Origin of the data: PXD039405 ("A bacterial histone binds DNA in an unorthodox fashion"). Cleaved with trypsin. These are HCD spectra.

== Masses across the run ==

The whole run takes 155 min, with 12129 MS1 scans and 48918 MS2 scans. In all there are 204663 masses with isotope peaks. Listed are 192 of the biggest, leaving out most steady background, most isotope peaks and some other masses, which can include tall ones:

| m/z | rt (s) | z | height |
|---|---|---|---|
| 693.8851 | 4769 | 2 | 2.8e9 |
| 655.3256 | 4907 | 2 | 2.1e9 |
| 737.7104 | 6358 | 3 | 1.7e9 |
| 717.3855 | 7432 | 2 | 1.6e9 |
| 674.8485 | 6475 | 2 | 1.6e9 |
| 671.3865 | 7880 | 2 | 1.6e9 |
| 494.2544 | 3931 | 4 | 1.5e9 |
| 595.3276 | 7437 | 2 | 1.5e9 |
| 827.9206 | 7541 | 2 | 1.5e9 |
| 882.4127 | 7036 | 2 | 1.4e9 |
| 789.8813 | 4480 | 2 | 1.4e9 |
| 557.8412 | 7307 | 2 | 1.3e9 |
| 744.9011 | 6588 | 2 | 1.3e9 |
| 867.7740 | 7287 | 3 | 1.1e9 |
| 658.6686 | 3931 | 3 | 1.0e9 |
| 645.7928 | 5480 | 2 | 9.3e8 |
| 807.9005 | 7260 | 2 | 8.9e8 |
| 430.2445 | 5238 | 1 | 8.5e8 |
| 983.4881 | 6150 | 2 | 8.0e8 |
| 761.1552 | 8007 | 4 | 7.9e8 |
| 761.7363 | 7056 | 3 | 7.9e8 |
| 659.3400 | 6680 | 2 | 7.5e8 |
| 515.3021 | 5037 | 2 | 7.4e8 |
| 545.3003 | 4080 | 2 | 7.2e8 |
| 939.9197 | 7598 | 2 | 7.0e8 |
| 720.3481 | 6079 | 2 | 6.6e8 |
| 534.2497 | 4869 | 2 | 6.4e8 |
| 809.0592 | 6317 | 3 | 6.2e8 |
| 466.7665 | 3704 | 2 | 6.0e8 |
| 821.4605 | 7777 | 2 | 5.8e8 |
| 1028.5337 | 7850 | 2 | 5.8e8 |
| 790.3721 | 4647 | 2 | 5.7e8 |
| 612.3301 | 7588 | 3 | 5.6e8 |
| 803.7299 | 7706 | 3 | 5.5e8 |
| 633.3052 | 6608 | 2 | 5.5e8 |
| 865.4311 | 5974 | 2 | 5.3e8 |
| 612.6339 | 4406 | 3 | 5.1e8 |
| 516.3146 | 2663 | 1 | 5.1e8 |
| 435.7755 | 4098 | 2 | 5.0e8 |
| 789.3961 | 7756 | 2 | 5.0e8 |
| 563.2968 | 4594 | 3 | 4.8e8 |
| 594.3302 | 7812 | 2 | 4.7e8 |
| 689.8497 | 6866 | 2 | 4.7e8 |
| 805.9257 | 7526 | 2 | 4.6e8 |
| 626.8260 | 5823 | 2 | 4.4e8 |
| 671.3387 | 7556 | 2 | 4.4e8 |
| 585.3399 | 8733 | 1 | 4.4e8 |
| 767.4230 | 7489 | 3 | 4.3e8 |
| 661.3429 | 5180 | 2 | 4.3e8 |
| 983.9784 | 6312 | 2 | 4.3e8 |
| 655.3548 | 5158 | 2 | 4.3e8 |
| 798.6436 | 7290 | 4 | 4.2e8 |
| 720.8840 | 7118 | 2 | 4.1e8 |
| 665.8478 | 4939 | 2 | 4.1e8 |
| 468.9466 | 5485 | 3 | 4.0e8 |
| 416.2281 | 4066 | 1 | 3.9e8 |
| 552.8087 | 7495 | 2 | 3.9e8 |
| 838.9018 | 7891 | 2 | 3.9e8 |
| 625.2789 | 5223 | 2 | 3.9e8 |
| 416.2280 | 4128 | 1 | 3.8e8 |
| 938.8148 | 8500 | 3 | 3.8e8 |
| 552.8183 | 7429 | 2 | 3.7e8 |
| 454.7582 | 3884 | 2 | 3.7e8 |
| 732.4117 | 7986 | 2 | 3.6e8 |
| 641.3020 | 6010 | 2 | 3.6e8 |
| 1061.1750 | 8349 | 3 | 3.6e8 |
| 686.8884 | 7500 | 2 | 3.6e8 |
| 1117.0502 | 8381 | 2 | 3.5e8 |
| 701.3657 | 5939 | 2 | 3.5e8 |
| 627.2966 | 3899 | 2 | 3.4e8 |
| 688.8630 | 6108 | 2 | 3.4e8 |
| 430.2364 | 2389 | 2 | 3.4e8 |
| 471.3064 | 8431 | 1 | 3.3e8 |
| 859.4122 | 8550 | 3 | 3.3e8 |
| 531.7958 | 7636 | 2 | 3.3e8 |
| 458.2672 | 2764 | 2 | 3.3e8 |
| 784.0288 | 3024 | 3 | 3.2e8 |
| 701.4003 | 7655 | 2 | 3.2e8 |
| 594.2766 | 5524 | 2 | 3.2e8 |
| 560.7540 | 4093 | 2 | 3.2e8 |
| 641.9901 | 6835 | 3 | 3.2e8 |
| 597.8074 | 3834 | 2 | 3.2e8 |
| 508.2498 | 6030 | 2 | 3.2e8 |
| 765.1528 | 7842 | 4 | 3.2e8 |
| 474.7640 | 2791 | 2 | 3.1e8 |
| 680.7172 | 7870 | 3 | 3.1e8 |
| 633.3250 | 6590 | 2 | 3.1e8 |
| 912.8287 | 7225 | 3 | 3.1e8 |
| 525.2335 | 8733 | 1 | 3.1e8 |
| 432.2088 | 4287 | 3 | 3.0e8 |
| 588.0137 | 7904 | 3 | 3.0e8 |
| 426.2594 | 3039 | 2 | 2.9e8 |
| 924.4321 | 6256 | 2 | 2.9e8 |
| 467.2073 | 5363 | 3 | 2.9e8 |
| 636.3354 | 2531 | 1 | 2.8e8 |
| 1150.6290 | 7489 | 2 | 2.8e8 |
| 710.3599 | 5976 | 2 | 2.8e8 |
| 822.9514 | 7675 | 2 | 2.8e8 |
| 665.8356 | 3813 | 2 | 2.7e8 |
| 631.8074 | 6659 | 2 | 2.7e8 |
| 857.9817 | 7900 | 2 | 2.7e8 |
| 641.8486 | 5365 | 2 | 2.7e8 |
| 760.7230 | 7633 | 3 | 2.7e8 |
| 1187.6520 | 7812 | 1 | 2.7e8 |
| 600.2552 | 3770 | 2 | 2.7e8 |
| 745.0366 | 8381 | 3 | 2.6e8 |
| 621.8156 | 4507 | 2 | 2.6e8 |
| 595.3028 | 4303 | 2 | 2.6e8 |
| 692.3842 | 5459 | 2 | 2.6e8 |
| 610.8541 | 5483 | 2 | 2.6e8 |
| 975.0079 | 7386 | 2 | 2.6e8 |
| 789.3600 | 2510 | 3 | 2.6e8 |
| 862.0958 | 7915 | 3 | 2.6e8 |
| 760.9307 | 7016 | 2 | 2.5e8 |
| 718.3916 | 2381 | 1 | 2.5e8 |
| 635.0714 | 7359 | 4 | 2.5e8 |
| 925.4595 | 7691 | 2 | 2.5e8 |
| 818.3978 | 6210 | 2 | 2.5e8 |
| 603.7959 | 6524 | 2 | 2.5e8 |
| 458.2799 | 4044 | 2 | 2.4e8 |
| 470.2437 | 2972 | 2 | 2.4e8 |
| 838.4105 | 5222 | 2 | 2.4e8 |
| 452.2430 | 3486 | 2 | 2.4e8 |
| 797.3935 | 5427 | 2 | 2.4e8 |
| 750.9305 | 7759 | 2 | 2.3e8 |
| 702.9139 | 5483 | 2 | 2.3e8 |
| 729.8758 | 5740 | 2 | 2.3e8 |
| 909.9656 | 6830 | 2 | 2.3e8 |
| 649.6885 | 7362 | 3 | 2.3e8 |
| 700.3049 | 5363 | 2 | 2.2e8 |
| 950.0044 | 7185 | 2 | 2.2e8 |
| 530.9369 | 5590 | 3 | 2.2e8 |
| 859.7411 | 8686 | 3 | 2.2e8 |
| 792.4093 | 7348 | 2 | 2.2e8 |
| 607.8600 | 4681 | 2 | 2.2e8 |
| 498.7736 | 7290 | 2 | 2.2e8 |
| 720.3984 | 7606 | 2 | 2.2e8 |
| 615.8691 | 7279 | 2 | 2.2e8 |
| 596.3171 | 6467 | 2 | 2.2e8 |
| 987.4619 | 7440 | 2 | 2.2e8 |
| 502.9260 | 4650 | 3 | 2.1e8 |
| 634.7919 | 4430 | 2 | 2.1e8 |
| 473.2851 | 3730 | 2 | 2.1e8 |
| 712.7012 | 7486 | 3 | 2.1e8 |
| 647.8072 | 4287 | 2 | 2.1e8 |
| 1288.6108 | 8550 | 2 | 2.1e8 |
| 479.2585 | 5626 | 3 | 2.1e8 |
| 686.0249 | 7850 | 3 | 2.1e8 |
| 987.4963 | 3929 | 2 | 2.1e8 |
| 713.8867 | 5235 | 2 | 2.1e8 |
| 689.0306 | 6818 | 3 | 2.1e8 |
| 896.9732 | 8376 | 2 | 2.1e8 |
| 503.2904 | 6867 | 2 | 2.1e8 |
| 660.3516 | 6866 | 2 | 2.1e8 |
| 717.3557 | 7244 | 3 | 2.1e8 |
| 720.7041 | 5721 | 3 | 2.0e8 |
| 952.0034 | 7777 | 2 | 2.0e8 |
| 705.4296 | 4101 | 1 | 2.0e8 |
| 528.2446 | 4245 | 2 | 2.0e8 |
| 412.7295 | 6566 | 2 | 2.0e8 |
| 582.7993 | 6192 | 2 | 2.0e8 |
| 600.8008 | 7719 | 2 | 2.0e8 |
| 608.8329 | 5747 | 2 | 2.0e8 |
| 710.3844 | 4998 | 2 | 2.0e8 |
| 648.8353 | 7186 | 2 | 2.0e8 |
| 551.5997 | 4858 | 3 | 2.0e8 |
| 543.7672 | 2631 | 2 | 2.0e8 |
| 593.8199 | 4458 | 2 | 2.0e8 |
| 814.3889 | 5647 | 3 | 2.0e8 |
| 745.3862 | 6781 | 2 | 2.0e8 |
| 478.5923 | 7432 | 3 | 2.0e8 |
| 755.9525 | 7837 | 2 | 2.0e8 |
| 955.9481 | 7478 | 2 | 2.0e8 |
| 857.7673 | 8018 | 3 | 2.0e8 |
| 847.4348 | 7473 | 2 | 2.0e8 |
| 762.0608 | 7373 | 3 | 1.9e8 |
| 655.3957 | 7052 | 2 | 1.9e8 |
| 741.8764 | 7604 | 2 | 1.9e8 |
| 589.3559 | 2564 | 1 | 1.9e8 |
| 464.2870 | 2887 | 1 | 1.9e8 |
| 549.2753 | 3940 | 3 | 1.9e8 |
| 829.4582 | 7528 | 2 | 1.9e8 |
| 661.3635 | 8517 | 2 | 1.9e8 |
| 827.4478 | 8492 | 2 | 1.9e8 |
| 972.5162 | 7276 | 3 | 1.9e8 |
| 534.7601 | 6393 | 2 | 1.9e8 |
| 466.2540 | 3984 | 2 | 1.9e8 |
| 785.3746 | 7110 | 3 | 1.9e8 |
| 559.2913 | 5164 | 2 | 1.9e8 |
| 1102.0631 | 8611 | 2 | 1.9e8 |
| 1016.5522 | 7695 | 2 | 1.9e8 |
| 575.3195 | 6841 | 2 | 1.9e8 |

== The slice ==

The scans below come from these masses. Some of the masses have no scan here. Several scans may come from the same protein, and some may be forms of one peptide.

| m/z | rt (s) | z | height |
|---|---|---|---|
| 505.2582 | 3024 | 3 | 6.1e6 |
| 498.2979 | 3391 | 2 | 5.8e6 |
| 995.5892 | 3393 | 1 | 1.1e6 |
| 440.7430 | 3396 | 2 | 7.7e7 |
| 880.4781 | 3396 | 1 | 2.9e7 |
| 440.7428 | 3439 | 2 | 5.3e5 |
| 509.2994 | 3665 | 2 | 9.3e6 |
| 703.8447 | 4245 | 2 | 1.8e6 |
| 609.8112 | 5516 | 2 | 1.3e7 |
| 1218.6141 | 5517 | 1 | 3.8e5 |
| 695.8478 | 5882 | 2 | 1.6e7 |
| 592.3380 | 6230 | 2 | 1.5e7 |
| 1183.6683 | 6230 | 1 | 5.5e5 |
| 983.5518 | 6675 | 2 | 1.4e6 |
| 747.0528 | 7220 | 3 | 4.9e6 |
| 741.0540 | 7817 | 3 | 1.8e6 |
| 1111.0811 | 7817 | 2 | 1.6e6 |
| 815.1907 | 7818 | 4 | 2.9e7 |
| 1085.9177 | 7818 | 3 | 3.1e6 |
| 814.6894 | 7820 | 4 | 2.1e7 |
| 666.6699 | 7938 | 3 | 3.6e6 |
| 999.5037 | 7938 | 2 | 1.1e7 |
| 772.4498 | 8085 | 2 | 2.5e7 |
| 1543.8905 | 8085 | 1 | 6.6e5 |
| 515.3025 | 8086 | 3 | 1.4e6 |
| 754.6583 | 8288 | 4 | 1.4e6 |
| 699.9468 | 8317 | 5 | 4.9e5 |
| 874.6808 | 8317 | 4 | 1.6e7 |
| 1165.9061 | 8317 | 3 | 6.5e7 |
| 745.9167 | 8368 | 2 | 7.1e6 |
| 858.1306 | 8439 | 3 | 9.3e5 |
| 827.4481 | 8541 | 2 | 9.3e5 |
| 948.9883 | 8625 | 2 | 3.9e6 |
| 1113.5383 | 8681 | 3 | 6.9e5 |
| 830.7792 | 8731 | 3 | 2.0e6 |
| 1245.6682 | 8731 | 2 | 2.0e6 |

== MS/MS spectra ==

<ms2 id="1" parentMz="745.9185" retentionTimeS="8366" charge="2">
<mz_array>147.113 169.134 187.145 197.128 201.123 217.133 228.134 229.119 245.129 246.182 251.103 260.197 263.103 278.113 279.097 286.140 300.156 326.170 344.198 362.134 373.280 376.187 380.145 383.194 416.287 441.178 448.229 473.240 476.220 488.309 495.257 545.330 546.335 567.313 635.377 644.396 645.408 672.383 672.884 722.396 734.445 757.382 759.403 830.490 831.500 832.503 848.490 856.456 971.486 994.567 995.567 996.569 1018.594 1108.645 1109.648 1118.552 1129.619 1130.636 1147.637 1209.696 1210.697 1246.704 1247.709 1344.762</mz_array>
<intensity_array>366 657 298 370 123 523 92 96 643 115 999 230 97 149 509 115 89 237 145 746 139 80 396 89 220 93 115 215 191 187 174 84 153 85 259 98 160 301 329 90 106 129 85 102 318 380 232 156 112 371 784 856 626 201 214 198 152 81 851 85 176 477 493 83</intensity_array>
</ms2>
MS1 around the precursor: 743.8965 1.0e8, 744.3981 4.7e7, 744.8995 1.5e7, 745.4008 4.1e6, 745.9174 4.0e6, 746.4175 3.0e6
Candidate: FPVEGLNVFDLLK (0.99)
Source protein: Large ribosomal subunit protein uL4 (rplD, P61061)
Ions assigned: y1 = 147.113; y2 = 260.197; y3 = 373.280; y4 = 488.309; y5 = 635.377; y6 = 734.445; y7 = 848.490; y9 = 1018.594; y10 = 1147.637; y11 = 1246.704; y12^2+ = 672.383; b2 = 245.129; b3 = 344.198; b4 = 473.240; b7 = 757.382; b8 = 856.456; b10 = 1118.552; y10-H2O = 1129.619; a2 = 217.133; int(VEG) = 286.140; int(EGL) = 300.156; int(PVE) = 326.170; int(FDL) = 376.187; int(PVEG) = 383.194; y12^2+ isotope = 672.884; y11 isotope = 1247.709

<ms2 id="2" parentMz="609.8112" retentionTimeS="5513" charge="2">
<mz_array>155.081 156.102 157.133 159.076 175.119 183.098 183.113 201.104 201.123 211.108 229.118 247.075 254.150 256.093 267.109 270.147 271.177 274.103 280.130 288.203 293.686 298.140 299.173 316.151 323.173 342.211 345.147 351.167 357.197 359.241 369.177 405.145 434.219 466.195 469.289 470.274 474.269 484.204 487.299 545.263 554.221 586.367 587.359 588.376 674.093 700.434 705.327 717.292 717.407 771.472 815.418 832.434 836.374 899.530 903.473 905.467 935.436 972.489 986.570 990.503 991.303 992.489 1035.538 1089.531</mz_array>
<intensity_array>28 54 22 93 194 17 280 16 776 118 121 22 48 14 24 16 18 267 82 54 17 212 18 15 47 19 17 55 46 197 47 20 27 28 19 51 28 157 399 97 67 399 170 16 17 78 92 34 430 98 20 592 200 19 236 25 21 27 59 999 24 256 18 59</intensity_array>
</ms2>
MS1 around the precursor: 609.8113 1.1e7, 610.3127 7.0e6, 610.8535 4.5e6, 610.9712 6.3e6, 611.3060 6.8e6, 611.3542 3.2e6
Candidate: EVSADMVQALR (0.99)
Source protein: Selenide, water dikinase (selD, Q6MK42)
Ions assigned: y1 = 175.119; y2 = 288.203; y3 = 359.241; y4 = 487.299; y5 = 586.367; y5^2+ = 293.686; y6 = 717.407; y7 = 832.434; y8 = 903.473; y9 = 990.503; b2 = 229.118; b3 = 316.151; y2-NH3 = 271.177; y3-NH3 = 342.211; y4-H2O = 469.289; y4-NH3 = 470.274; y9-H2O = 972.489; b2-H2O = 211.108; b3-H2O = 298.140; b4-H2O = 369.177; b5-H2O = 484.204; a2 = 201.123; int(SA) = 159.076; int(DM) = 247.075; int(SAD-H2O) = 256.093; int(SAD) = 274.103; int(VQA) = 299.173; int(SADM) = 405.145

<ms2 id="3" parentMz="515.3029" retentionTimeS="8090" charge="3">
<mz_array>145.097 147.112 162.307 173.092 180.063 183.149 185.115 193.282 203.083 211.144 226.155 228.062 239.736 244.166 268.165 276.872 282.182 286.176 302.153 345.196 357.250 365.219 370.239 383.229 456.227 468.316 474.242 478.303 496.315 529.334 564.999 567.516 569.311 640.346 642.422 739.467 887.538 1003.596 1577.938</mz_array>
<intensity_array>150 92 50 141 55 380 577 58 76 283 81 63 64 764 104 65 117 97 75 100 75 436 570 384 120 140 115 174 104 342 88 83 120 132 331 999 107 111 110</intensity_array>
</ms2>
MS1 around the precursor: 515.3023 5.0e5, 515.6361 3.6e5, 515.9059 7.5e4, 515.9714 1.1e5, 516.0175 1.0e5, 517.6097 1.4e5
Candidate: TAMGILAFPLATLPK (0.99)
Source protein: Selenide, water dikinase (selD, Q6MK42)
Ions assigned: y1 = 147.112; y2 = 244.166; y3 = 357.250; y5 = 529.334; y6 = 642.422; y7 = 739.467; y7^2+ = 370.239; b2 = 173.092; b5 = 474.242; y2-H2O = 226.155; b5-H2O = 456.227; b6-H2O = 569.311; b7-H2O = 640.346; a2 = 145.097; int(PL-CO) = 183.149; int(AM) = 203.083; int(PL) = 211.144; int(LAT-H2O) = 268.165; int(PLA) = 282.182; int(LAT) = 286.176; int(MGI) = 302.153; int(PLAT) = 383.229; int(PLATL) = 496.315

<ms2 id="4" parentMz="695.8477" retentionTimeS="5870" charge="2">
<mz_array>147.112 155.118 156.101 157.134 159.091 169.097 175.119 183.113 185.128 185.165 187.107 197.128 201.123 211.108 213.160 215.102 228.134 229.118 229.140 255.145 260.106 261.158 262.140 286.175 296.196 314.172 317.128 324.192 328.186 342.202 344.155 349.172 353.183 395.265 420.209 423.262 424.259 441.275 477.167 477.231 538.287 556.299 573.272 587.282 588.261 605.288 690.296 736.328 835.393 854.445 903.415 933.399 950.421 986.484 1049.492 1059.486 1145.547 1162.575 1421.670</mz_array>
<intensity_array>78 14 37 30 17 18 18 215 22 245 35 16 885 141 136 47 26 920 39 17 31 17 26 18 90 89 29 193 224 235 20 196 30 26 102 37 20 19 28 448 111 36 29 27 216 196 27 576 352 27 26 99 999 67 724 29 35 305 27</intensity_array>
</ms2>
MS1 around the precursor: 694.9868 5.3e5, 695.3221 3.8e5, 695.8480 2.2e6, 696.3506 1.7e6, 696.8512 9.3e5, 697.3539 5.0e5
Candidate: EVIVDVMQGASDK (0.99)
Source protein: Selenide, water dikinase (selD, Q6MK42)
Ions assigned: y1 = 147.112; y2 = 262.140; y3 = 349.172; y4 = 420.209; y5 = 477.231; y6 = 605.288; y7 = 736.328; y8 = 835.393; y9 = 950.421; y10 = 1049.492; y11 = 1162.575; b2 = 229.118; b3 = 342.202; b4 = 441.275; b5 = 556.299; y6-H2O = 587.282; y6-NH3 = 588.261; y9-NH3 = 933.399; y11-NH3 = 1145.547; y11-NH3^2+ = 573.272; b2-H2O = 211.108; b3-H2O = 324.192; b4-H2O = 423.262; b5-H2O = 538.287; a2 = 201.123; int(VI-CO) = 185.165; int(VD-CO) = 187.107; int(VI) = 213.160; int(VD) = 215.102; int(MQ) = 260.106; int(VDV) = 314.172; int(MQG) = 317.128; int(IVD) = 328.186; int(QGAS) = 344.155

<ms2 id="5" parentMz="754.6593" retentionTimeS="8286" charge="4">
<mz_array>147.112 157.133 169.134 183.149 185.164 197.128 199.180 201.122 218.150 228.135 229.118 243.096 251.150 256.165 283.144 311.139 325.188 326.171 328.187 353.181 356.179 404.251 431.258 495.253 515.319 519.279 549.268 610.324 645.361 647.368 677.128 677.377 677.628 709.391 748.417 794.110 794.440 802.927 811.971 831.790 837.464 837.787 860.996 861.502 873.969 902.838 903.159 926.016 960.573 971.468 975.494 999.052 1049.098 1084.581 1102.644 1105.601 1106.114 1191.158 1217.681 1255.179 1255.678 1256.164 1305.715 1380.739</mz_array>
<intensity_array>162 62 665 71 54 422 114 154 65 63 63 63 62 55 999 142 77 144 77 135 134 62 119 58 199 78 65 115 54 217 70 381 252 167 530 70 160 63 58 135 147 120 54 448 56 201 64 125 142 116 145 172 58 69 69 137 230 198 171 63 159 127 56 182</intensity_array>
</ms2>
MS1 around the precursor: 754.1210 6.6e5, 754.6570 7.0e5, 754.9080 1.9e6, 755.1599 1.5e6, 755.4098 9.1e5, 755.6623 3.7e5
Candidate: YFPVEGLNVFDLLKYDAAVITKDSVAK (0.99)
Source protein: Large ribosomal subunit protein uL4 (rplD, P61061)
Ions assigned: y1 = 147.112; y2 = 218.150; y4 = 404.251; y5 = 519.279; y6 = 647.368; y7 = 748.417; y8 = 861.502; y8^2+ = 431.258; y9 = 960.573; y11 = 1102.644; y12 = 1217.681; y13 = 1380.739; y18^2+ = 999.052; y20^2+ = 1105.601; y22^3+ = 794.110; y23^2+ = 1255.179; y25^4+ = 677.128; b2 = 311.139; y2-NH3 = 201.122; a2 = 283.144; int(PV-CO) = 169.134; int(PV) = 197.128; int(LN) = 228.135; int(VE) = 229.118; int(PVE) = 326.171; y22^3+ isotope = 794.440; y23^2+ isotope = 1255.678

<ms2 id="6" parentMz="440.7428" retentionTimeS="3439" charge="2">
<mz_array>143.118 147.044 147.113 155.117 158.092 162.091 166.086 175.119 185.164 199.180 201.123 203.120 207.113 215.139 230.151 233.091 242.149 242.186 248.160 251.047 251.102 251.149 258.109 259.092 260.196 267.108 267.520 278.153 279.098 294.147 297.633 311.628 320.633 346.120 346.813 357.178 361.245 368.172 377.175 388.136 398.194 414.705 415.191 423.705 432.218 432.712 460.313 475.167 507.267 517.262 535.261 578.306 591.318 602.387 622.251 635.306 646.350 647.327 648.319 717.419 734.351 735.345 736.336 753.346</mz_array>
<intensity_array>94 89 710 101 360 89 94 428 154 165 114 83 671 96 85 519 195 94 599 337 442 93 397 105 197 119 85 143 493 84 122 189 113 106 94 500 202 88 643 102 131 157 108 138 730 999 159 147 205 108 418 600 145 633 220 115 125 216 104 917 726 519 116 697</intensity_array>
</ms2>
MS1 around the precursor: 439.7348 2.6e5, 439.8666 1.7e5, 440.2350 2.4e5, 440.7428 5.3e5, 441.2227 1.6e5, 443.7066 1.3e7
Candidate: YDAAVITK (0.99)
Source protein: Large ribosomal subunit protein uL4 (rplD, P61061)
Ions assigned: y1 = 147.113; y2 = 248.160; y3 = 361.245; y4 = 460.313; y6 = 602.387; y7 = 717.419; b2 = 279.098; y2-H2O = 230.151; a2 = 251.102; int(AAV) = 242.149; int(DAA) = 258.109; int(DAAV) = 357.178

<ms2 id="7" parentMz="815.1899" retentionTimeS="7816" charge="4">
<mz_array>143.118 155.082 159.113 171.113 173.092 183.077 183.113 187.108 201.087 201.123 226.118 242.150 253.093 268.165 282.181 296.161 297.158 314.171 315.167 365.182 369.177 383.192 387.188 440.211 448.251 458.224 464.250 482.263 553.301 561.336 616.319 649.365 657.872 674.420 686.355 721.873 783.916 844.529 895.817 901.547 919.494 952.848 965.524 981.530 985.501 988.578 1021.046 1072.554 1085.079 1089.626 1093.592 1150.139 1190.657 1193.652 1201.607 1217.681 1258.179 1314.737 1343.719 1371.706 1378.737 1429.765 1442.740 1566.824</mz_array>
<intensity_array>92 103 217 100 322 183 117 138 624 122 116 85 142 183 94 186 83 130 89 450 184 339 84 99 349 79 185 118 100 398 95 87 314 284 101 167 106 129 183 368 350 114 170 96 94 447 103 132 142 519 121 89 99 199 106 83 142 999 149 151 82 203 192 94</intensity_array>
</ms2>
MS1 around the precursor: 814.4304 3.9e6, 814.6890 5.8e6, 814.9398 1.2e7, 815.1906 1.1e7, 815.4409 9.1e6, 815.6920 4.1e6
Candidate: EAISVAGLESLQQHLLHDPQTSGGLLLSVSR selected as M+2 (0.99)
Source protein: Selenide, water dikinase (selD, Q6MK42)
Ions assigned: y4 = 448.251; y5 = 561.336; y6 = 674.420; y8 = 844.529; y9 = 901.547; y10 = 988.578; y11 = 1089.626; y12 = 1217.681; y13 = 1314.737; y13^2+ = 657.872; y14 = 1429.765; y15 = 1566.824; y15^2+ = 783.916; y18^2+ = 965.524; y20^2+ = 1093.592; y21^2+ = 1150.139; y22^2+ = 1193.652; y23^2+ = 1258.179; y25^3+ = 895.817; y26^2+ = 1378.737; y26^3+ = 919.494; y28^3+ = 981.530; b2 = 201.087; b3 = 314.171; y13-NH3^2+ = 649.365; y19-NH3^2+ = 1021.046; y20-NH3^2+ = 1085.079; b2-H2O = 183.077; b3-H2O = 296.161; b4-H2O = 383.192; b5-H2O = 482.263; b6-H2O = 553.301; a2 = 173.092; int(VA-CO) = 143.118; int(SV-CO) = 159.113; int(VA) = 171.113; int(IS-H2O) = 183.113; int(SV) = 187.108; int(IS) = 201.123; int(PQ) = 226.118; int(LQ) = 242.150; int(HD) = 253.093; int(SVAG) = 315.167; int(GLES) = 387.188; int(ESLQ) = 458.224

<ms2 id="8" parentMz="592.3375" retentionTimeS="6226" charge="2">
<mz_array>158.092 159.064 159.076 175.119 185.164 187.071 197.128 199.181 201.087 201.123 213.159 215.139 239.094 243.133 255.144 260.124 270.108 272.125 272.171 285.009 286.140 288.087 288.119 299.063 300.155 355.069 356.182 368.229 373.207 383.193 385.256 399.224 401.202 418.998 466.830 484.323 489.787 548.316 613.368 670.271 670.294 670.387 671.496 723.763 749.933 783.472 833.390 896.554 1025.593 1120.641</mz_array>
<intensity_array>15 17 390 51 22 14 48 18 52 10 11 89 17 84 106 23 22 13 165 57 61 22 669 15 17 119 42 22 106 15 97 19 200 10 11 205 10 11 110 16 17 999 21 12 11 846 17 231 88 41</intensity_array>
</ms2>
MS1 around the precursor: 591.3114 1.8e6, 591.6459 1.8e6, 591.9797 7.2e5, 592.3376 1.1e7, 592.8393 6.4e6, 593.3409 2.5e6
Candidate: SAEIIGEVLPR (0.99)
Source protein: Selenide, water dikinase (selD, Q6MK42)
Ions assigned: y1 = 175.119; y2 = 272.171; y3 = 385.256; y4 = 484.323; y5 = 613.368; y6 = 670.387; y7 = 783.472; y8 = 896.554; y9 = 1025.593; b2 = 159.076; b3 = 288.119; b4 = 401.202; y1-NH3 = 158.092; y2-NH3 = 255.144; y3-NH3 = 368.229; b3-H2O = 270.108; b4-H2O = 383.193; a3 = 260.124; a4 = 373.207; int(VL-CO) = 185.164; int(GE) = 187.071; int(AE) = 201.087; int(VL) = 213.159; int(EI-CO) = 215.139; int(EI) = 243.133; int(GEV) = 286.140; int(IGE) = 300.155; int(IGEV) = 399.224

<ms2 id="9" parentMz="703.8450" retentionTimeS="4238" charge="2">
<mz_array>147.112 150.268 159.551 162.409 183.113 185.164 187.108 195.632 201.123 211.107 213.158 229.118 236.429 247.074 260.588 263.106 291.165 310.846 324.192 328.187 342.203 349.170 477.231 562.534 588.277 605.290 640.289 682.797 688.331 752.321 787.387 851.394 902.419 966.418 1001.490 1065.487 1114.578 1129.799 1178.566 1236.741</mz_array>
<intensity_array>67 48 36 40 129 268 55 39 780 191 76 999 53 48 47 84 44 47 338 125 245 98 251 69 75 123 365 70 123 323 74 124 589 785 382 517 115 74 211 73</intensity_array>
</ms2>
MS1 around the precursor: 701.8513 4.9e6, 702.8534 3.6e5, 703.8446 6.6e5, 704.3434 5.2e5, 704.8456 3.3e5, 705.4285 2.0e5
Against scan 4, the neutral mass is about 15.99 Da heavier. Shared peaks include that scan's b2, b3, y1, y3, y5 and y6. Shifted by that mass: scan 4's y7 to 752.321, y8 to 851.394, y9 to 966.418, y10 to 1065.487, y11 to 1178.566.
Candidate: EVIVDVM[+15.9949]QGASDK (0.99)
Source protein: Selenide, water dikinase (selD, Q6MK42)
Ions assigned: y1 = 147.112; y3 = 349.170; y5 = 477.231; y6 = 605.290; y7 = 752.321; y8 = 851.394; y9 = 966.418; y10 = 1065.487; y11 = 1178.566; b2 = 229.118; b3 = 342.203; y9-CH4SO = 902.419; y10-CH4SO = 1001.490; y11-CH4SO = 1114.578; b2-H2O = 211.107; b3-H2O = 324.192; a2 = 201.123; int(VI-CO) = 185.164; int(VI) = 213.158; int(IVD) = 328.187

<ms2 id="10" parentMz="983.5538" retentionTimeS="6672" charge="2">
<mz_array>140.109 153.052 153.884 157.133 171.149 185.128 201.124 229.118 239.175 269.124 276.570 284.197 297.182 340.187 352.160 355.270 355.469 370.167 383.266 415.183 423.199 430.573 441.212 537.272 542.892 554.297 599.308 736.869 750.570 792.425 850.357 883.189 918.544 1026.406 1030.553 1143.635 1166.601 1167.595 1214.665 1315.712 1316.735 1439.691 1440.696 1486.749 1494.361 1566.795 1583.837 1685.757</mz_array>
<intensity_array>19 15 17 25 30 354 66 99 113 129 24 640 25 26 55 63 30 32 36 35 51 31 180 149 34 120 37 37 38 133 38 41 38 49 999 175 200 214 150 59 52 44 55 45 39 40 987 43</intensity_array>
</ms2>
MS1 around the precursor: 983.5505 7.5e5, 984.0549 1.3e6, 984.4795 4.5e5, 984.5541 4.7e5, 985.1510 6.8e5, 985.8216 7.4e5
Candidate: LAVVPGNTALPSATVVETAR (0.90)
Source protein: Putative acetyltransferase (Bd1699, Q6MMD6)
Ions assigned: y10 = 1030.553; y11 = 1143.635; y12 = 1214.665; y13 = 1315.712; y16 = 1583.837; y16^2+ = 792.425; b2 = 185.128; b3 = 284.197; b4 = 383.266; y16-NH3 = 1566.795; b10-H2O = 918.544; a2 = 157.133; a4 = 355.270; int(TV) = 201.124; int(VE) = 229.118; int(PGN) = 269.124; int(PGNTA) = 441.212; int(PGNTAL) = 554.297

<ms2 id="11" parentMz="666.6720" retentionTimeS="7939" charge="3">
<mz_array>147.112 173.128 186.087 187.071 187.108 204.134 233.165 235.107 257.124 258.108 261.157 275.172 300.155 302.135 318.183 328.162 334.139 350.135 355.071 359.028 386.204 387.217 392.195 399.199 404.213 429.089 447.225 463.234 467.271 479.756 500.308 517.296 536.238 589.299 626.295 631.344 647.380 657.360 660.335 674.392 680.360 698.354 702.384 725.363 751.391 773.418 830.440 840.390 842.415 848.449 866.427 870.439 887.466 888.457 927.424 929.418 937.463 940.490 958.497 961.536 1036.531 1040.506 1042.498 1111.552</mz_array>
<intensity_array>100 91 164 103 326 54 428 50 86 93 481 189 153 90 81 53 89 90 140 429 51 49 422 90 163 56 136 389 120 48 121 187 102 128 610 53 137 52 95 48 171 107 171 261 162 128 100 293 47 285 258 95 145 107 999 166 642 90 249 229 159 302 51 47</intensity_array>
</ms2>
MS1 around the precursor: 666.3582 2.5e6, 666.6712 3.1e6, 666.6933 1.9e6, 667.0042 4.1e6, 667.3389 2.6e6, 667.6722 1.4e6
Candidate: LFGEIAAANALSDVYAMGGK (0.99)
Source protein: Selenide, water dikinase (selD, Q6MK42)
Ions assigned: y1 = 147.112; y2 = 204.134; y4 = 392.195; y5 = 463.234; y6 = 626.295; y7 = 725.363; y8 = 840.390; y9 = 927.424; y10 = 1040.506; y11 = 1111.552; b2 = 261.157; b3 = 318.183; b4 = 447.225; b6 = 631.344; b7 = 702.384; b8 = 773.418; b9 = 887.466; b10 = 958.497; y2-NH3 = 187.108; b9-NH3 = 870.439; b10-H2O = 940.490; a2 = 233.165; int(AN) = 186.087; int(GE) = 187.071; int(YA) = 235.107; int(AAN) = 257.124; int(GEI) = 300.155; int(SDV) = 302.135; int(AAAN) = 328.162; int(FGE) = 334.139; int(NALS) = 386.204

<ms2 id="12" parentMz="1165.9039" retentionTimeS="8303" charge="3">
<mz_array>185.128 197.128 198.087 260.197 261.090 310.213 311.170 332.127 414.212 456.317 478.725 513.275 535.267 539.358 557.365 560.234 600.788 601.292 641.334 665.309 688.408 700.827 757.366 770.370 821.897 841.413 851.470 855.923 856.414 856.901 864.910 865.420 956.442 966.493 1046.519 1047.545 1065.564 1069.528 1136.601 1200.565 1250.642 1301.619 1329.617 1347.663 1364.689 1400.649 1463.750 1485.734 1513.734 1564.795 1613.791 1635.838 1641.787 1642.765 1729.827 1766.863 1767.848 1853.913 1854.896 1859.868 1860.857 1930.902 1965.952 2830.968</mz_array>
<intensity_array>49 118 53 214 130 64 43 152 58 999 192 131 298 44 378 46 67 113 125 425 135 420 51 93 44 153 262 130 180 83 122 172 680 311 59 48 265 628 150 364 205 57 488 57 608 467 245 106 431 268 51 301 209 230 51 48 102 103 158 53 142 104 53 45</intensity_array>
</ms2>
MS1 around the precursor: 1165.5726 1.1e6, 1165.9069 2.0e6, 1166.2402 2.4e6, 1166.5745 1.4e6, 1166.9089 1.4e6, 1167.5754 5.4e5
Candidate: RQEVQEADIMEALQSMATVNNAVDYMTPVLK selected as M+1 (0.99)
Source protein: Selenide, water dikinase (selD, Q6MK42)
Ions assigned: y2 = 260.197; y4 = 456.317; y5 = 557.365; y6 = 688.408; y7 = 851.470; y8 = 966.493; y9 = 1065.564; y10 = 1136.601; y11 = 1250.642; y12 = 1364.689; y13 = 1463.750; y14 = 1564.795; y15 = 1635.838; y16 = 1766.863; y17 = 1853.913; b3 = 414.212; b4 = 513.275; b5 = 641.334; b6 = 770.370; b7 = 841.413; b8 = 956.442; b8^2+ = 478.725; b9 = 1069.528; b9^2+ = 535.267; b10 = 1200.565; b10^2+ = 600.788; b11 = 1329.617; b11^2+ = 665.309; b12 = 1400.649; b12^2+ = 700.827; b13 = 1513.734; b13^2+ = 757.366; b14 = 1641.787; b15^2+ = 864.910; b16 = 1859.868; b17 = 1930.902; y5-H2O = 539.358; y9-H2O = 1047.545; y12-NH3 = 1347.663; a11 = 1301.619; a13 = 1485.734; a14 = 1613.791; int(AL) = 185.128; int(PV) = 197.128; int(ME) = 261.090; int(PVL) = 310.213; int(MEA) = 332.127; b10^2+ isotope = 601.292; b16 isotope = 1860.857

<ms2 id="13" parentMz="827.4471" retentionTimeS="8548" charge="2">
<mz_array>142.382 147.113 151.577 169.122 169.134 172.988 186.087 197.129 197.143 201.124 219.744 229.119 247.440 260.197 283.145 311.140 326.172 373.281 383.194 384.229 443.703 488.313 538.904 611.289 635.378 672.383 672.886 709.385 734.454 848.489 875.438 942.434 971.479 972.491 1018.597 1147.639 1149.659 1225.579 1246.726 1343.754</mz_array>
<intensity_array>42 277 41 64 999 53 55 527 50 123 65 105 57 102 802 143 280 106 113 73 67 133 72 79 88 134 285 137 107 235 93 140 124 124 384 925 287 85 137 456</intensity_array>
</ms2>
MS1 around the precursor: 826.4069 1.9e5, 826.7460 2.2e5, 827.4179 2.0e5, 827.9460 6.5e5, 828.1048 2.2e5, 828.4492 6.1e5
Against scan 1, this peptide measures about 163.06 Da heavier. Shared peaks include that scan's y3, y4, y5, y6, y7, y9, y10 and y12^2+.
Candidate: YFPVEGLNVFDLLK (0.99)
Source protein: Large ribosomal subunit protein uL4 (rplD, P61061)
Ions assigned: y1 = 147.113; y2 = 260.197; y3 = 373.281; y4 = 488.313; y5 = 635.378; y6 = 734.454; y7 = 848.489; y9 = 1018.597; y10 = 1147.639; y12 = 1343.754; y12^2+ = 672.383; b2 = 311.140; a2 = 283.145; int(PV-CO) = 169.134; int(PV) = 197.129; int(VE-CO) = 201.124; int(VE) = 229.119; int(PVE) = 326.172; int(PVEG) = 383.194

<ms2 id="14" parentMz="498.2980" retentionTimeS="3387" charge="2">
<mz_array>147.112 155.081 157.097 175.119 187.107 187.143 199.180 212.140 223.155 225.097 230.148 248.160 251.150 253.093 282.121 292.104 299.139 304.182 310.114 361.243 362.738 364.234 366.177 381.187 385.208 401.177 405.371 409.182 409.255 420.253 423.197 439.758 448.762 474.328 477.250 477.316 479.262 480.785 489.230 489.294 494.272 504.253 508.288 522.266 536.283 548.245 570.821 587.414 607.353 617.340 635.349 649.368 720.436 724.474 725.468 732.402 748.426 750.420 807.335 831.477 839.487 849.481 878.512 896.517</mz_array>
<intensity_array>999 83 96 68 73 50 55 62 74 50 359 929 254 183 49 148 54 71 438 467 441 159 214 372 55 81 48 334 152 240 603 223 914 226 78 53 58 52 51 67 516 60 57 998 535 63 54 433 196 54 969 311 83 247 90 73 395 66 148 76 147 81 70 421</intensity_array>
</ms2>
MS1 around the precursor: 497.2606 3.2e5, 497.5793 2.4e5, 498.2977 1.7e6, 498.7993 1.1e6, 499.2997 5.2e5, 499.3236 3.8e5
Candidate: VGDHLILTK (0.99)
Source protein: Selenide, water dikinase (selD, Q6MK42)
Ions assigned: y1 = 147.112; y2 = 248.160; y3 = 361.243; y4 = 474.328; y5 = 587.414; y6 = 724.474; y6^2+ = 362.738; y7^2+ = 420.253; y8 = 896.517; y8^2+ = 448.762; b2 = 157.097; b4 = 409.182; b5 = 522.266; b6 = 635.349; b7 = 748.426; b8 = 849.481; y2-H2O = 230.148; y8-H2O = 878.512; y8-H2O^2+ = 439.758; b5-H2O = 504.253; b6-H2O = 617.340; b8-H2O = 831.477; a4 = 381.187; a5 = 494.272; a6 = 607.353; a7 = 720.436; prec-H2O^2+ = 489.294; int(HL-CO) = 223.155; int(DH-CO) = 225.097; int(HL) = 251.150; int(DH) = 253.093; int(GDH) = 310.114; int(HLI) = 364.234; int(DHL) = 366.177; int(GDHL) = 423.197; int(HLIL) = 477.316; int(DHLI) = 479.262

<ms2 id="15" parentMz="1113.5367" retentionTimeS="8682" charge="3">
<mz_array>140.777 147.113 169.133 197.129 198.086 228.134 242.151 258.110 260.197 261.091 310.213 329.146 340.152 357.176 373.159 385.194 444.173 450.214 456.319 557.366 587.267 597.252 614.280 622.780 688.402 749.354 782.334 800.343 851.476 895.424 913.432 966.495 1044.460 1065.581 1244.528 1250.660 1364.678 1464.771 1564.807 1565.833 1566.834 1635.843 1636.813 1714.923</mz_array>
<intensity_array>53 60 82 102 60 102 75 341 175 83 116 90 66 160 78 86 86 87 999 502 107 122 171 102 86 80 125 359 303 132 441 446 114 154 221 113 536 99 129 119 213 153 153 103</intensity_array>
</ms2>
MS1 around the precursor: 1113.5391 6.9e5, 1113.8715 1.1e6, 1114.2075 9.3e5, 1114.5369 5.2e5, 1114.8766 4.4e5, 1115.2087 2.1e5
Candidate: QEVQEADIMEALQSMATVNNAVDYMTPVLK (0.99)
Source protein: Selenide, water dikinase (selD, Q6MK42)
Ions assigned: y1 = 147.113; y2 = 260.197; y4 = 456.319; y5 = 557.366; y6 = 688.402; y7 = 851.476; y8 = 966.495; y9 = 1065.581; y11 = 1250.660; y12 = 1364.678; y14 = 1564.807; y15 = 1635.843; b2 = 258.110; b3 = 357.176; b5 = 614.280; b7 = 800.343; b8 = 913.432; b9 = 1044.460; b11 = 1244.528; b3-NH3 = 340.152; b5-NH3 = 597.252; b7-H2O = 782.334; b8-H2O = 895.424; int(PV-CO) = 169.133; int(PV) = 197.129; int(VQ) = 228.134; int(LQ) = 242.151; int(ME) = 261.091; int(PVL) = 310.213; int(QEA) = 329.146; int(QEAD) = 444.173

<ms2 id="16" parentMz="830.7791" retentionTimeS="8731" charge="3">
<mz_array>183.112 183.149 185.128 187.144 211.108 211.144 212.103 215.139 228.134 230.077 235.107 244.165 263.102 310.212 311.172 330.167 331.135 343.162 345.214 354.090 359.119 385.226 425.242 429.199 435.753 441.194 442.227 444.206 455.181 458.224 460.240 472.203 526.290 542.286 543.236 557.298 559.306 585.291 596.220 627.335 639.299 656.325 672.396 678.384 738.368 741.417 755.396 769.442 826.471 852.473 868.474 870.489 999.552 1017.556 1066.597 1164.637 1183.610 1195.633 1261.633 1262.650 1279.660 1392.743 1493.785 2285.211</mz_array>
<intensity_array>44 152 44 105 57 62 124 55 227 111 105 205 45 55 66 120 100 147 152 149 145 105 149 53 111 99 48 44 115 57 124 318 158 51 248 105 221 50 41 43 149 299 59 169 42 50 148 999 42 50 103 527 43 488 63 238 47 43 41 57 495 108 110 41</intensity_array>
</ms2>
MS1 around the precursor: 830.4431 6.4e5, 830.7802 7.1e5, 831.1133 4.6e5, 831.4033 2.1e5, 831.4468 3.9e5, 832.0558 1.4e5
Candidate: INDEIALVQTLDFFTPIVDTPK selected as M+1 (0.90) / INDEIAVLQTLDFFTPIVDTPK selected as M+1 (0.05)
The peaks leave doubt about the order of one residue pair.
Source protein: Selenide, water dikinase (selD, Q6MK42)
Ions assigned (top candidate): y2 = 244.165; y3 = 345.214; y4 = 460.240; y5 = 559.306; y6 = 672.396; y7 = 769.442; y7^2+ = 385.226; y8 = 870.489; y8^2+ = 435.753; y9 = 1017.556; y10 = 1164.637; y11 = 1279.660; y12 = 1392.743; y13 = 1493.785; b2 = 228.134; b3 = 343.162; b4 = 472.203; b5 = 585.291; b6 = 656.325; b8 = 868.474; y4-H2O = 442.227; y5-NH3 = 542.286; y8-H2O = 852.473; y9-H2O = 999.552; y11-H2O = 1261.633; y11-NH3 = 1262.650; b2-NH3 = 211.108; b4-NH3 = 455.181; b6-NH3 = 639.299; a4 = 444.206; int(PI-CO) = 183.149; int(IA) = 185.128; int(TL-CO) = 187.144; int(PI) = 211.144; int(TL) = 215.139; int(ND) = 230.077; int(DF-CO) = 235.107; int(DF) = 263.102; int(PIV) = 310.212; int(TLD) = 330.167; int(NDE) = 359.119; int(PIVD) = 425.242; int(DEIA) = 429.199; int(QTLD) = 458.224; int(PIVDT) = 526.290

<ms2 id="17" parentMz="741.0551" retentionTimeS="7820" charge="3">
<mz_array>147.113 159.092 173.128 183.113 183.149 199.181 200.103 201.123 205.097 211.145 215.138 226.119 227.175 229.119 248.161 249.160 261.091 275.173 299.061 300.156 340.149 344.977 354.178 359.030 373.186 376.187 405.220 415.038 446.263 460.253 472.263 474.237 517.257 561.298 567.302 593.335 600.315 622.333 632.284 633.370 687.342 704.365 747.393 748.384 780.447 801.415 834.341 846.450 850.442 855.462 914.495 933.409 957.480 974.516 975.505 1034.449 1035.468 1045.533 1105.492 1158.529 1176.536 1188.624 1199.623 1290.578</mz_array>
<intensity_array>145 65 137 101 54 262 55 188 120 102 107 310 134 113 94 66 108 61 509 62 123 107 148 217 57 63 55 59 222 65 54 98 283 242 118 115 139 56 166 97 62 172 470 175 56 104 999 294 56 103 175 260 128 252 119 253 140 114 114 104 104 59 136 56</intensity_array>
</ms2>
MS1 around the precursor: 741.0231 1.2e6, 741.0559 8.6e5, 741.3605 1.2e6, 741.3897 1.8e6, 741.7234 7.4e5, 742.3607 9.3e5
Candidate: FGLSVTGFVNPQQVWTNAGAK (0.99)
Source protein: Selenide, water dikinase (selD, Q6MK42)
Ions assigned: y1 = 147.113; y3 = 275.173; y5 = 460.253; y6 = 561.298; y7 = 747.393; y8 = 846.450; y9 = 974.516; y11 = 1199.623; y11^2+ = 600.315; b2 = 205.097; b4 = 405.220; y2-NH3 = 201.123; y9-NH3 = 957.480; y16-H2O^2+ = 850.442; int(AGA) = 200.103; int(PQQ) = 354.178; imm(W) = 159.092

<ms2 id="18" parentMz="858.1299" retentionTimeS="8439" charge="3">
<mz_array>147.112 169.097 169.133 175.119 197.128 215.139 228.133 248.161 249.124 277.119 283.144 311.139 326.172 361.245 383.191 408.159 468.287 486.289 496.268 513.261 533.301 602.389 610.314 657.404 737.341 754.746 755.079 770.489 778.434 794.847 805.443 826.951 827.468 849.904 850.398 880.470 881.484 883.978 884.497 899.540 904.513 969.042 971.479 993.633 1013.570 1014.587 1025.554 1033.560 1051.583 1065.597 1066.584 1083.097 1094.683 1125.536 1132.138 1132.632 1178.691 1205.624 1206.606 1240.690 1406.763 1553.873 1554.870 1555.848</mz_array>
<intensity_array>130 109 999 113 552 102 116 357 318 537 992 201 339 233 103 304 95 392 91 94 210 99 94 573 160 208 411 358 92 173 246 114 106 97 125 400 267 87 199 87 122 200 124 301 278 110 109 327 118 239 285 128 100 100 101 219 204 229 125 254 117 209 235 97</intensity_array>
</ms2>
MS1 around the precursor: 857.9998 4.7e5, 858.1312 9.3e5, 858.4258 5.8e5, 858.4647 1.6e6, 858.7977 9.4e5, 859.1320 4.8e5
Compared with scan 5, this peptide measures about 443.24 Da lighter. Recurring here: scan 5's b2 and y1. Moved by the same mass, divided by the ion's charge: that scan's y20^2+ to 883.978 (y15^2+ here), y23^2+ to 1033.560 (y18^2+ here).
Candidate: YFPVEGLNVFDLLK[+57.0215]YDAAVITK (0.90)
Source protein: Large ribosomal subunit protein uL4 (rplD, P61061)
Ions assigned: y1 = 147.112; y2 = 248.161; y3 = 361.245; y6 = 602.389; y8 = 880.470; y9 = 1065.597; y9^2+ = 533.301; y10 = 1178.691; y13 = 1553.873; y15^2+ = 883.978; y17^2+ = 969.042; y18^2+ = 1033.560; y19^2+ = 1083.097; b2 = 311.139; a2 = 283.144; int(PVE) = 326.172; int(PVEG) = 383.191; y13 isotope = 1554.870

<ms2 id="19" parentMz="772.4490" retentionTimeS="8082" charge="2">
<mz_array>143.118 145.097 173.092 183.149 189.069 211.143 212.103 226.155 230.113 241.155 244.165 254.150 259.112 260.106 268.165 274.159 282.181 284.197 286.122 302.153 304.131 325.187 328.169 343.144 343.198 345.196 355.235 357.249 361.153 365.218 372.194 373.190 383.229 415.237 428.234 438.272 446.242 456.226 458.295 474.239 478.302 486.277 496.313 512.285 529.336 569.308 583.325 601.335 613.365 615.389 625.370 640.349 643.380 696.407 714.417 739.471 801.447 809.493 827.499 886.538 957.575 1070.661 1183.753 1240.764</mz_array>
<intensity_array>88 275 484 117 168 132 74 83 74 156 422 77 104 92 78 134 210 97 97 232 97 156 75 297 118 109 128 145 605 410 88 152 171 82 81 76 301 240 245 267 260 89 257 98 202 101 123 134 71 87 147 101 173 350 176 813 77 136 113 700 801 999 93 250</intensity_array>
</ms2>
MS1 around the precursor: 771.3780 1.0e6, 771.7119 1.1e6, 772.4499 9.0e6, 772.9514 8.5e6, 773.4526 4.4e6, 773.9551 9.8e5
The same neutral mass as scan 3, at another charge and at about the same time. Recurring here: that scan's b2, b5, y2, y3, y5 and y7.
Candidate: TAMGILAFPLATLPK (0.99)
Source protein: Selenide, water dikinase (selD, Q6MK42)
Ions assigned: y2 = 244.165; y3 = 357.249; y4 = 458.295; y5 = 529.336; y7 = 739.471; y8 = 886.538; y9 = 957.575; y10 = 1070.661; y11 = 1183.753; y12 = 1240.764; b2 = 173.092; b3 = 304.131; b4 = 361.153; b5 = 474.239; y2-H2O = 226.155; b3-H2O = 286.122; b4-H2O = 343.144; b5-H2O = 456.226; b6-H2O = 569.308; b7-H2O = 640.349; a2 = 145.097; a5 = 446.242; int(PL-CO) = 183.149; int(MG) = 189.069; int(PL) = 211.143; int(AMG) = 260.106; int(PLA) = 282.181; int(GIL) = 284.197; int(MGI) = 302.153; int(GILA) = 355.235; int(AMGI) = 373.190; int(PLAT) = 383.229; int(MGIL) = 415.237; int(PLATL) = 496.313

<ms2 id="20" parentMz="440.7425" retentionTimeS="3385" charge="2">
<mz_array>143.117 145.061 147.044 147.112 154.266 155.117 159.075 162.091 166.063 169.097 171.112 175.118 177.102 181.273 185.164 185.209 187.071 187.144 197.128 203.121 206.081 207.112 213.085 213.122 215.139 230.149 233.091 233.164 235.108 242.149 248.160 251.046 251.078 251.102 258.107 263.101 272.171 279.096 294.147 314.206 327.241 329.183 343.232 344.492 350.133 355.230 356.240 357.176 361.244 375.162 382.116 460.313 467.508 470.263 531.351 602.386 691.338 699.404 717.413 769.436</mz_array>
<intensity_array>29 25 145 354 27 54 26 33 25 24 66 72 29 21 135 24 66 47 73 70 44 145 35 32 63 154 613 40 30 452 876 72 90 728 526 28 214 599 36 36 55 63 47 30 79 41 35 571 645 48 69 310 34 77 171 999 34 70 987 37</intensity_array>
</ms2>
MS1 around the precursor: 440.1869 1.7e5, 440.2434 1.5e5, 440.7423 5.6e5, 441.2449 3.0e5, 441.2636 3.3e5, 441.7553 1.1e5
The same precursor as scan 6. Recurring here: that scan's b2, y1, y2, y3, y4, y6 and y7.
Candidate: YDAAVITK (0.99)
Source protein: Large ribosomal subunit protein uL4 (rplD, P61061)
Ions assigned: y1 = 147.112; y2 = 248.160; y3 = 361.244; y4 = 460.313; y5 = 531.351; y6 = 602.386; y7 = 717.413; b2 = 279.096; b3 = 350.133; y2-H2O = 230.149; y3-H2O = 343.232; y7-H2O = 699.404; a2 = 251.102; int(AV-CO) = 143.117; int(DA-CO) = 159.075; int(AV) = 171.112; int(DA) = 187.071; int(IT-CO) = 187.144; int(IT-H2O) = 197.128; int(IT) = 215.139; int(AAV) = 242.149; int(DAA) = 258.107; int(VIT) = 314.206; int(AAVI) = 355.230; int(DAAV) = 357.176

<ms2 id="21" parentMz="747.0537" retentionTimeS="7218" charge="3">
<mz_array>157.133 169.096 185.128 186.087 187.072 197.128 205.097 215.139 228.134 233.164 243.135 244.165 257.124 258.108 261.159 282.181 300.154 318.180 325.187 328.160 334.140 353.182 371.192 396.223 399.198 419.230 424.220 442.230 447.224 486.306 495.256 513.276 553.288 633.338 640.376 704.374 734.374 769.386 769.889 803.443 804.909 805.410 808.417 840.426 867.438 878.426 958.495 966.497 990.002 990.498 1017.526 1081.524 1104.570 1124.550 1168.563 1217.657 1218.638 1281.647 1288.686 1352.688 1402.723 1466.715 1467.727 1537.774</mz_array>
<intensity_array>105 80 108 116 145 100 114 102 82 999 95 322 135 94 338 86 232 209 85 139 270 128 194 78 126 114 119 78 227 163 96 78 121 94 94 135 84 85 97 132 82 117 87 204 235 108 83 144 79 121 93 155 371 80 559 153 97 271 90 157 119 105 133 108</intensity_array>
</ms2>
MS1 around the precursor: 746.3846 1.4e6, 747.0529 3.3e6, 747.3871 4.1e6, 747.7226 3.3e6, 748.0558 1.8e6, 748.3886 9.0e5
Compared with scan 11, this peptide measures about 241.15 Da heavier. The peaks in common include scan 11's b2, b3, b4 and b10. Shifted by that mass: that scan's y4 to 633.338 (y6 here), y5 to 704.374 (y7 here), y6 to 867.438 (y8 here), y7 to 966.497 (y9 here), y8 to 1081.524 (y10 here).
Candidate: LFGEIAAANALSDVYAM[+15.9949]GGKPK (0.99)
Source protein: Selenide, water dikinase (selD, Q6MK42)
Ions assigned: y2 = 244.165; y5 = 486.306; y6 = 633.338; y7 = 704.374; y8 = 867.438; y9 = 966.497; y10 = 1081.524; y11 = 1168.563; y12 = 1281.647; y13 = 1352.688; y14 = 1466.715; y15 = 1537.774; y15^2+ = 769.386; y16^2+ = 804.909; y17^2+ = 840.426; y20^2+ = 990.002; b2 = 261.159; b3 = 318.180; b4 = 447.224; b10 = 958.495; y7-CH4SO = 640.376; y8-CH4SO = 803.443; y11-CH4SO = 1104.570; y12-CH4SO = 1217.657; y13-CH4SO = 1288.686; y14-CH4SO = 1402.723; a2 = 233.164; a4 = 419.230; int(IA-CO) = 157.133; int(IA) = 185.128; int(AN) = 186.087; int(GE) = 187.072; int(FG) = 205.097; int(EI-CO) = 215.139; int(EI) = 243.135; int(AAN) = 257.124; int(GEI) = 300.154; int(AAAN) = 328.160; int(FGE) = 334.140; int(GEIA) = 371.192; y15^2+ isotope = 769.889; y16^2+ isotope = 805.410; y20^2+ isotope = 990.498; y14 isotope = 1467.727

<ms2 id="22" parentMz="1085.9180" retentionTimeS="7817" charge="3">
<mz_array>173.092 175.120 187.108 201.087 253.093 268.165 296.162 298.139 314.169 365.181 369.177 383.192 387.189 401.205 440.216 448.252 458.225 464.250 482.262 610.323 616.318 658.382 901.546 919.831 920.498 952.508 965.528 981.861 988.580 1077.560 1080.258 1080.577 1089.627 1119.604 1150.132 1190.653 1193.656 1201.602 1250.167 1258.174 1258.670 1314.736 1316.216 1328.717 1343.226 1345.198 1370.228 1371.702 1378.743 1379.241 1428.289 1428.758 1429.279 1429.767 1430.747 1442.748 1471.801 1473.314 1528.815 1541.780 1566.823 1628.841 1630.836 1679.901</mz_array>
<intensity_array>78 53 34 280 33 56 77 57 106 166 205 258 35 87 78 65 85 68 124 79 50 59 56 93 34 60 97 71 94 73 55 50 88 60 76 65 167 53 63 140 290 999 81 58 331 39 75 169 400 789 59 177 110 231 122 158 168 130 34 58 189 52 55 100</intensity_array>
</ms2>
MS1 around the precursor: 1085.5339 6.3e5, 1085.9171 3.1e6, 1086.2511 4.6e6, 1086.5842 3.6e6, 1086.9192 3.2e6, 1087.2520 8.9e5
Candidate: EAISVAGLESLQQHLLHDPQTSGGLLLSVSR (0.99)
Source protein: Selenide, water dikinase (selD, Q6MK42)
Ions assigned: y1 = 175.120; y4 = 448.252; y9 = 901.546; y10 = 988.580; y11 = 1089.627; y13 = 1314.736; y14 = 1429.767; y15 = 1566.823; y16 = 1679.901; y18^2+ = 965.528; y21^2+ = 1150.132; y22^2+ = 1193.656; y23^2+ = 1258.174; y25^2+ = 1343.226; y26^2+ = 1378.743; y27^2+ = 1428.289; y28^2+ = 1471.801; b2 = 201.087; b3 = 314.169; b4 = 401.205; y26-NH3^2+ = 1370.228; b3-H2O = 296.162; b4-H2O = 383.192; b5-H2O = 482.262; b7-H2O = 610.323; a2 = 173.092; prec-NH3^3+ = 1080.258; int(SV) = 187.108; int(HD) = 253.093; int(GLES) = 387.189; int(ESLQ) = 458.225; y23^2+ isotope = 1258.670; y26^2+ isotope = 1379.241

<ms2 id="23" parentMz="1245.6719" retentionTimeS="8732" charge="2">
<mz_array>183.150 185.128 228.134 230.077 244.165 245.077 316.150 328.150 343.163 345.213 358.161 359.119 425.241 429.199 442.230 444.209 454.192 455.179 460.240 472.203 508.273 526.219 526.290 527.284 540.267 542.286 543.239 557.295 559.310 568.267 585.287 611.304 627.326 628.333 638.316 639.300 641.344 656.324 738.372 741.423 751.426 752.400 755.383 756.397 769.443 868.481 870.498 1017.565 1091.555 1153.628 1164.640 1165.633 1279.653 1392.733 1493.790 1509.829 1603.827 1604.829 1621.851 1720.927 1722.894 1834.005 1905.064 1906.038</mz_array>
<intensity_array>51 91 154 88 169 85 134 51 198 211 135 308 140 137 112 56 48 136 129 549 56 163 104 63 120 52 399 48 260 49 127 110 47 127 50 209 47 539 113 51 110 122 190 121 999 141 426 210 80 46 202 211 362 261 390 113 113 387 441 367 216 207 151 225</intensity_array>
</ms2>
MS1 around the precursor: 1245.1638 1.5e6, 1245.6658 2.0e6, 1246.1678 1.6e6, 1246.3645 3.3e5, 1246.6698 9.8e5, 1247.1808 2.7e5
Candidate: INDEIALVQTLDFFTPIVDTPK selected as M+1 (0.90)
Source protein: Selenide, water dikinase (selD, Q6MK42)
Ions assigned: y2 = 244.165; y3 = 345.213; y4 = 460.240; y5 = 559.310; y7 = 769.443; y8 = 870.498; y9 = 1017.565; y10 = 1164.640; y11 = 1279.653; y12 = 1392.733; y13 = 1493.790; y14 = 1621.851; y15 = 1720.927; y16 = 1834.005; y17 = 1905.064; b2 = 228.134; b3 = 343.163; b4 = 472.203; b5 = 585.287; b6 = 656.324; b8 = 868.481; y4-H2O = 442.230; y5-NH3 = 542.286; y7-H2O = 751.426; y14-H2O = 1603.827; y14-NH3 = 1604.829; b4-H2O = 454.192; b4-NH3 = 455.179; b5-NH3 = 568.267; b6-H2O = 638.316; b6-NH3 = 639.300; a4 = 444.209; a5 = 557.295; a6 = 628.333; int(IA) = 185.128; int(ND) = 230.077; int(DE) = 245.077; int(VDT) = 316.150; int(DEI) = 358.161; int(NDE) = 359.119; int(PIVD) = 425.241; int(DEIA) = 429.199; int(PIVDT) = 526.290; y10 isotope = 1165.633

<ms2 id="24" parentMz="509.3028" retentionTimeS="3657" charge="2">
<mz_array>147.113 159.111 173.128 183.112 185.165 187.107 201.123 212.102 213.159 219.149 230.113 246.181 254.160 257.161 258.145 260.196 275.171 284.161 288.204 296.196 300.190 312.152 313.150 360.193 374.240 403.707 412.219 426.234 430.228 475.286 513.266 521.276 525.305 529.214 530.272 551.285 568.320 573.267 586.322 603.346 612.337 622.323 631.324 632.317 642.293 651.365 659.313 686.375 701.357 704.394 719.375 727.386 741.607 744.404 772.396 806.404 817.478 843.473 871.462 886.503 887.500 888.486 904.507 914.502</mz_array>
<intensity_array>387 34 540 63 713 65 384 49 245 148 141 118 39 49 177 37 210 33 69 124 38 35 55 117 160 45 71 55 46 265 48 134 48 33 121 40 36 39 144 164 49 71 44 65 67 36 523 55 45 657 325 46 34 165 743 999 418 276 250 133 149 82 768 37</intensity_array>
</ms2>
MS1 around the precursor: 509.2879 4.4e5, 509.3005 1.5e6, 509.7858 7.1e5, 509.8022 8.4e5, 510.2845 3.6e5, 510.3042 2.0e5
Candidate: ISLTQTVQK (0.99)
Source protein: Selenide, water dikinase (selD, Q6MK42)
Ions assigned: y1 = 147.113; y2 = 275.171; y3 = 374.240; y4 = 475.286; y5 = 603.346; y6 = 704.394; y7 = 817.478; y8 = 904.507; b2 = 201.123; y2-H2O = 257.161; y2-NH3 = 258.145; y5-NH3 = 586.322; y8-H2O = 886.503; b2-H2O = 183.112; b3-H2O = 296.196; b5-H2O = 525.305; a2 = 173.128; int(TQ-H2O) = 212.102; int(TQ) = 230.113; int(SLTQ) = 430.228; y8-H2O isotope = 887.500
Another precursor seems to contribute: RPFEELVK [z=2] - y2 = 246.181; b2 = 254.160; b4 = 530.272; b5 = 659.313; b6 = 772.396; b7 = 871.462

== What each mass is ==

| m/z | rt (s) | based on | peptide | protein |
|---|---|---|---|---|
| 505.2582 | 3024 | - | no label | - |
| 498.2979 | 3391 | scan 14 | VGDHLILTK | selD |
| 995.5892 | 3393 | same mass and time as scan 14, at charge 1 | VGDHLILTK | selD |
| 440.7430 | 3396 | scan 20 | YDAAVITK | rplD |
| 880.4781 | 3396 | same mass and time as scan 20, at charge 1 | YDAAVITK | rplD |
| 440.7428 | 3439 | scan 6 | YDAAVITK | rplD |
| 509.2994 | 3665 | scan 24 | ISLTQTVQK | selD |
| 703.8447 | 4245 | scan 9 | EVIVDVM[+15.9949]QGASDK | selD |
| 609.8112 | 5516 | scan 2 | EVSADMVQALR | selD |
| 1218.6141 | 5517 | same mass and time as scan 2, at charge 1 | EVSADMVQALR | selD |
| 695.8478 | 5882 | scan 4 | EVIVDVMQGASDK | selD |
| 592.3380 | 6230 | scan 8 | SAEIIGEVLPR | selD |
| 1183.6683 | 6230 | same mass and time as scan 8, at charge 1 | SAEIIGEVLPR | selD |
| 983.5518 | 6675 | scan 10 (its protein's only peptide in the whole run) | LAVVPGNTALPSATVVETAR | Putative acetyltransferase (Q6MMD6) (rests on one peptide) |
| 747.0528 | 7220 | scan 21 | LFGEIAAANALSDVYAM[+15.9949]GGKPK | selD |
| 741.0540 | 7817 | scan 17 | FGLSVTGFVNPQQVWTNAGAK | selD |
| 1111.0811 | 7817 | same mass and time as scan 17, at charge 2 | FGLSVTGFVNPQQVWTNAGAK | selD |
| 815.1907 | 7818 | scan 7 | EAISVAGLESLQQHLLHDPQTSGGLLLSVSR selected as M+2 | selD |
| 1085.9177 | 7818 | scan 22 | EAISVAGLESLQQHLLHDPQTSGGLLLSVSR | selD |
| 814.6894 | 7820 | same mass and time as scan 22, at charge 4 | EAISVAGLESLQQHLLHDPQTSGGLLLSVSR | selD |
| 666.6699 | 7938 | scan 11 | LFGEIAAANALSDVYAMGGK | selD |
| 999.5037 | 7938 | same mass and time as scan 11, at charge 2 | LFGEIAAANALSDVYAMGGK | selD |
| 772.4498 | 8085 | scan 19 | TAMGILAFPLATLPK | selD |
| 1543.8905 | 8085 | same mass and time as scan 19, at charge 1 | TAMGILAFPLATLPK | selD |
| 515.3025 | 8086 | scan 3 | TAMGILAFPLATLPK | selD |
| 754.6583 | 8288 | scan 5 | YFPVEGLNVFDLLKYDAAVITKDSVAK | rplD |
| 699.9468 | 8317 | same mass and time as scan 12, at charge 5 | RQEVQEADIMEALQSMATVNNAVDYMTPVLK selected as M+1 | selD |
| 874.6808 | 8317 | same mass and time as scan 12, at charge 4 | RQEVQEADIMEALQSMATVNNAVDYMTPVLK selected as M+1 | selD |
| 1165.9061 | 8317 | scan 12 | RQEVQEADIMEALQSMATVNNAVDYMTPVLK selected as M+1 | selD |
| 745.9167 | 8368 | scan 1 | FPVEGLNVFDLLK | rplD |
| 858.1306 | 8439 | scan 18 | YFPVEGLNVFDLLK[+57.0215]YDAAVITK | rplD |
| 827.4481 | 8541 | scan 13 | YFPVEGLNVFDLLK | rplD |
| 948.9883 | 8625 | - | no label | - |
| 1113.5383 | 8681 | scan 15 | QEVQEADIMEALQSMATVNNAVDYMTPVLK | selD |
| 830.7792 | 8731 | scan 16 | INDEIALVQTLDFFTPIVDTPK selected as M+1 | selD |
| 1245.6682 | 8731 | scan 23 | INDEIALVQTLDFFTPIVDTPK selected as M+1 | selD |

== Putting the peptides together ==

- Scans 1, 5, 6, 13, 18 and 20: 5 peptides of Large ribosomal subunit protein uL4 (rplD, P61061). These scans cover residues 173-199 of its 209 residues.
- Scans 2, 3, 4, 7, 8, 9, 11, 12, 14, 15, 16, 17, 19, 21, 22, 23 and 24: 13 peptides of Selenide, water dikinase (selD, Q6MK42). These scans cover residues 6-14, 57-128, 149-178, 191-221, 285-326 and 331-341 of its 350 residues.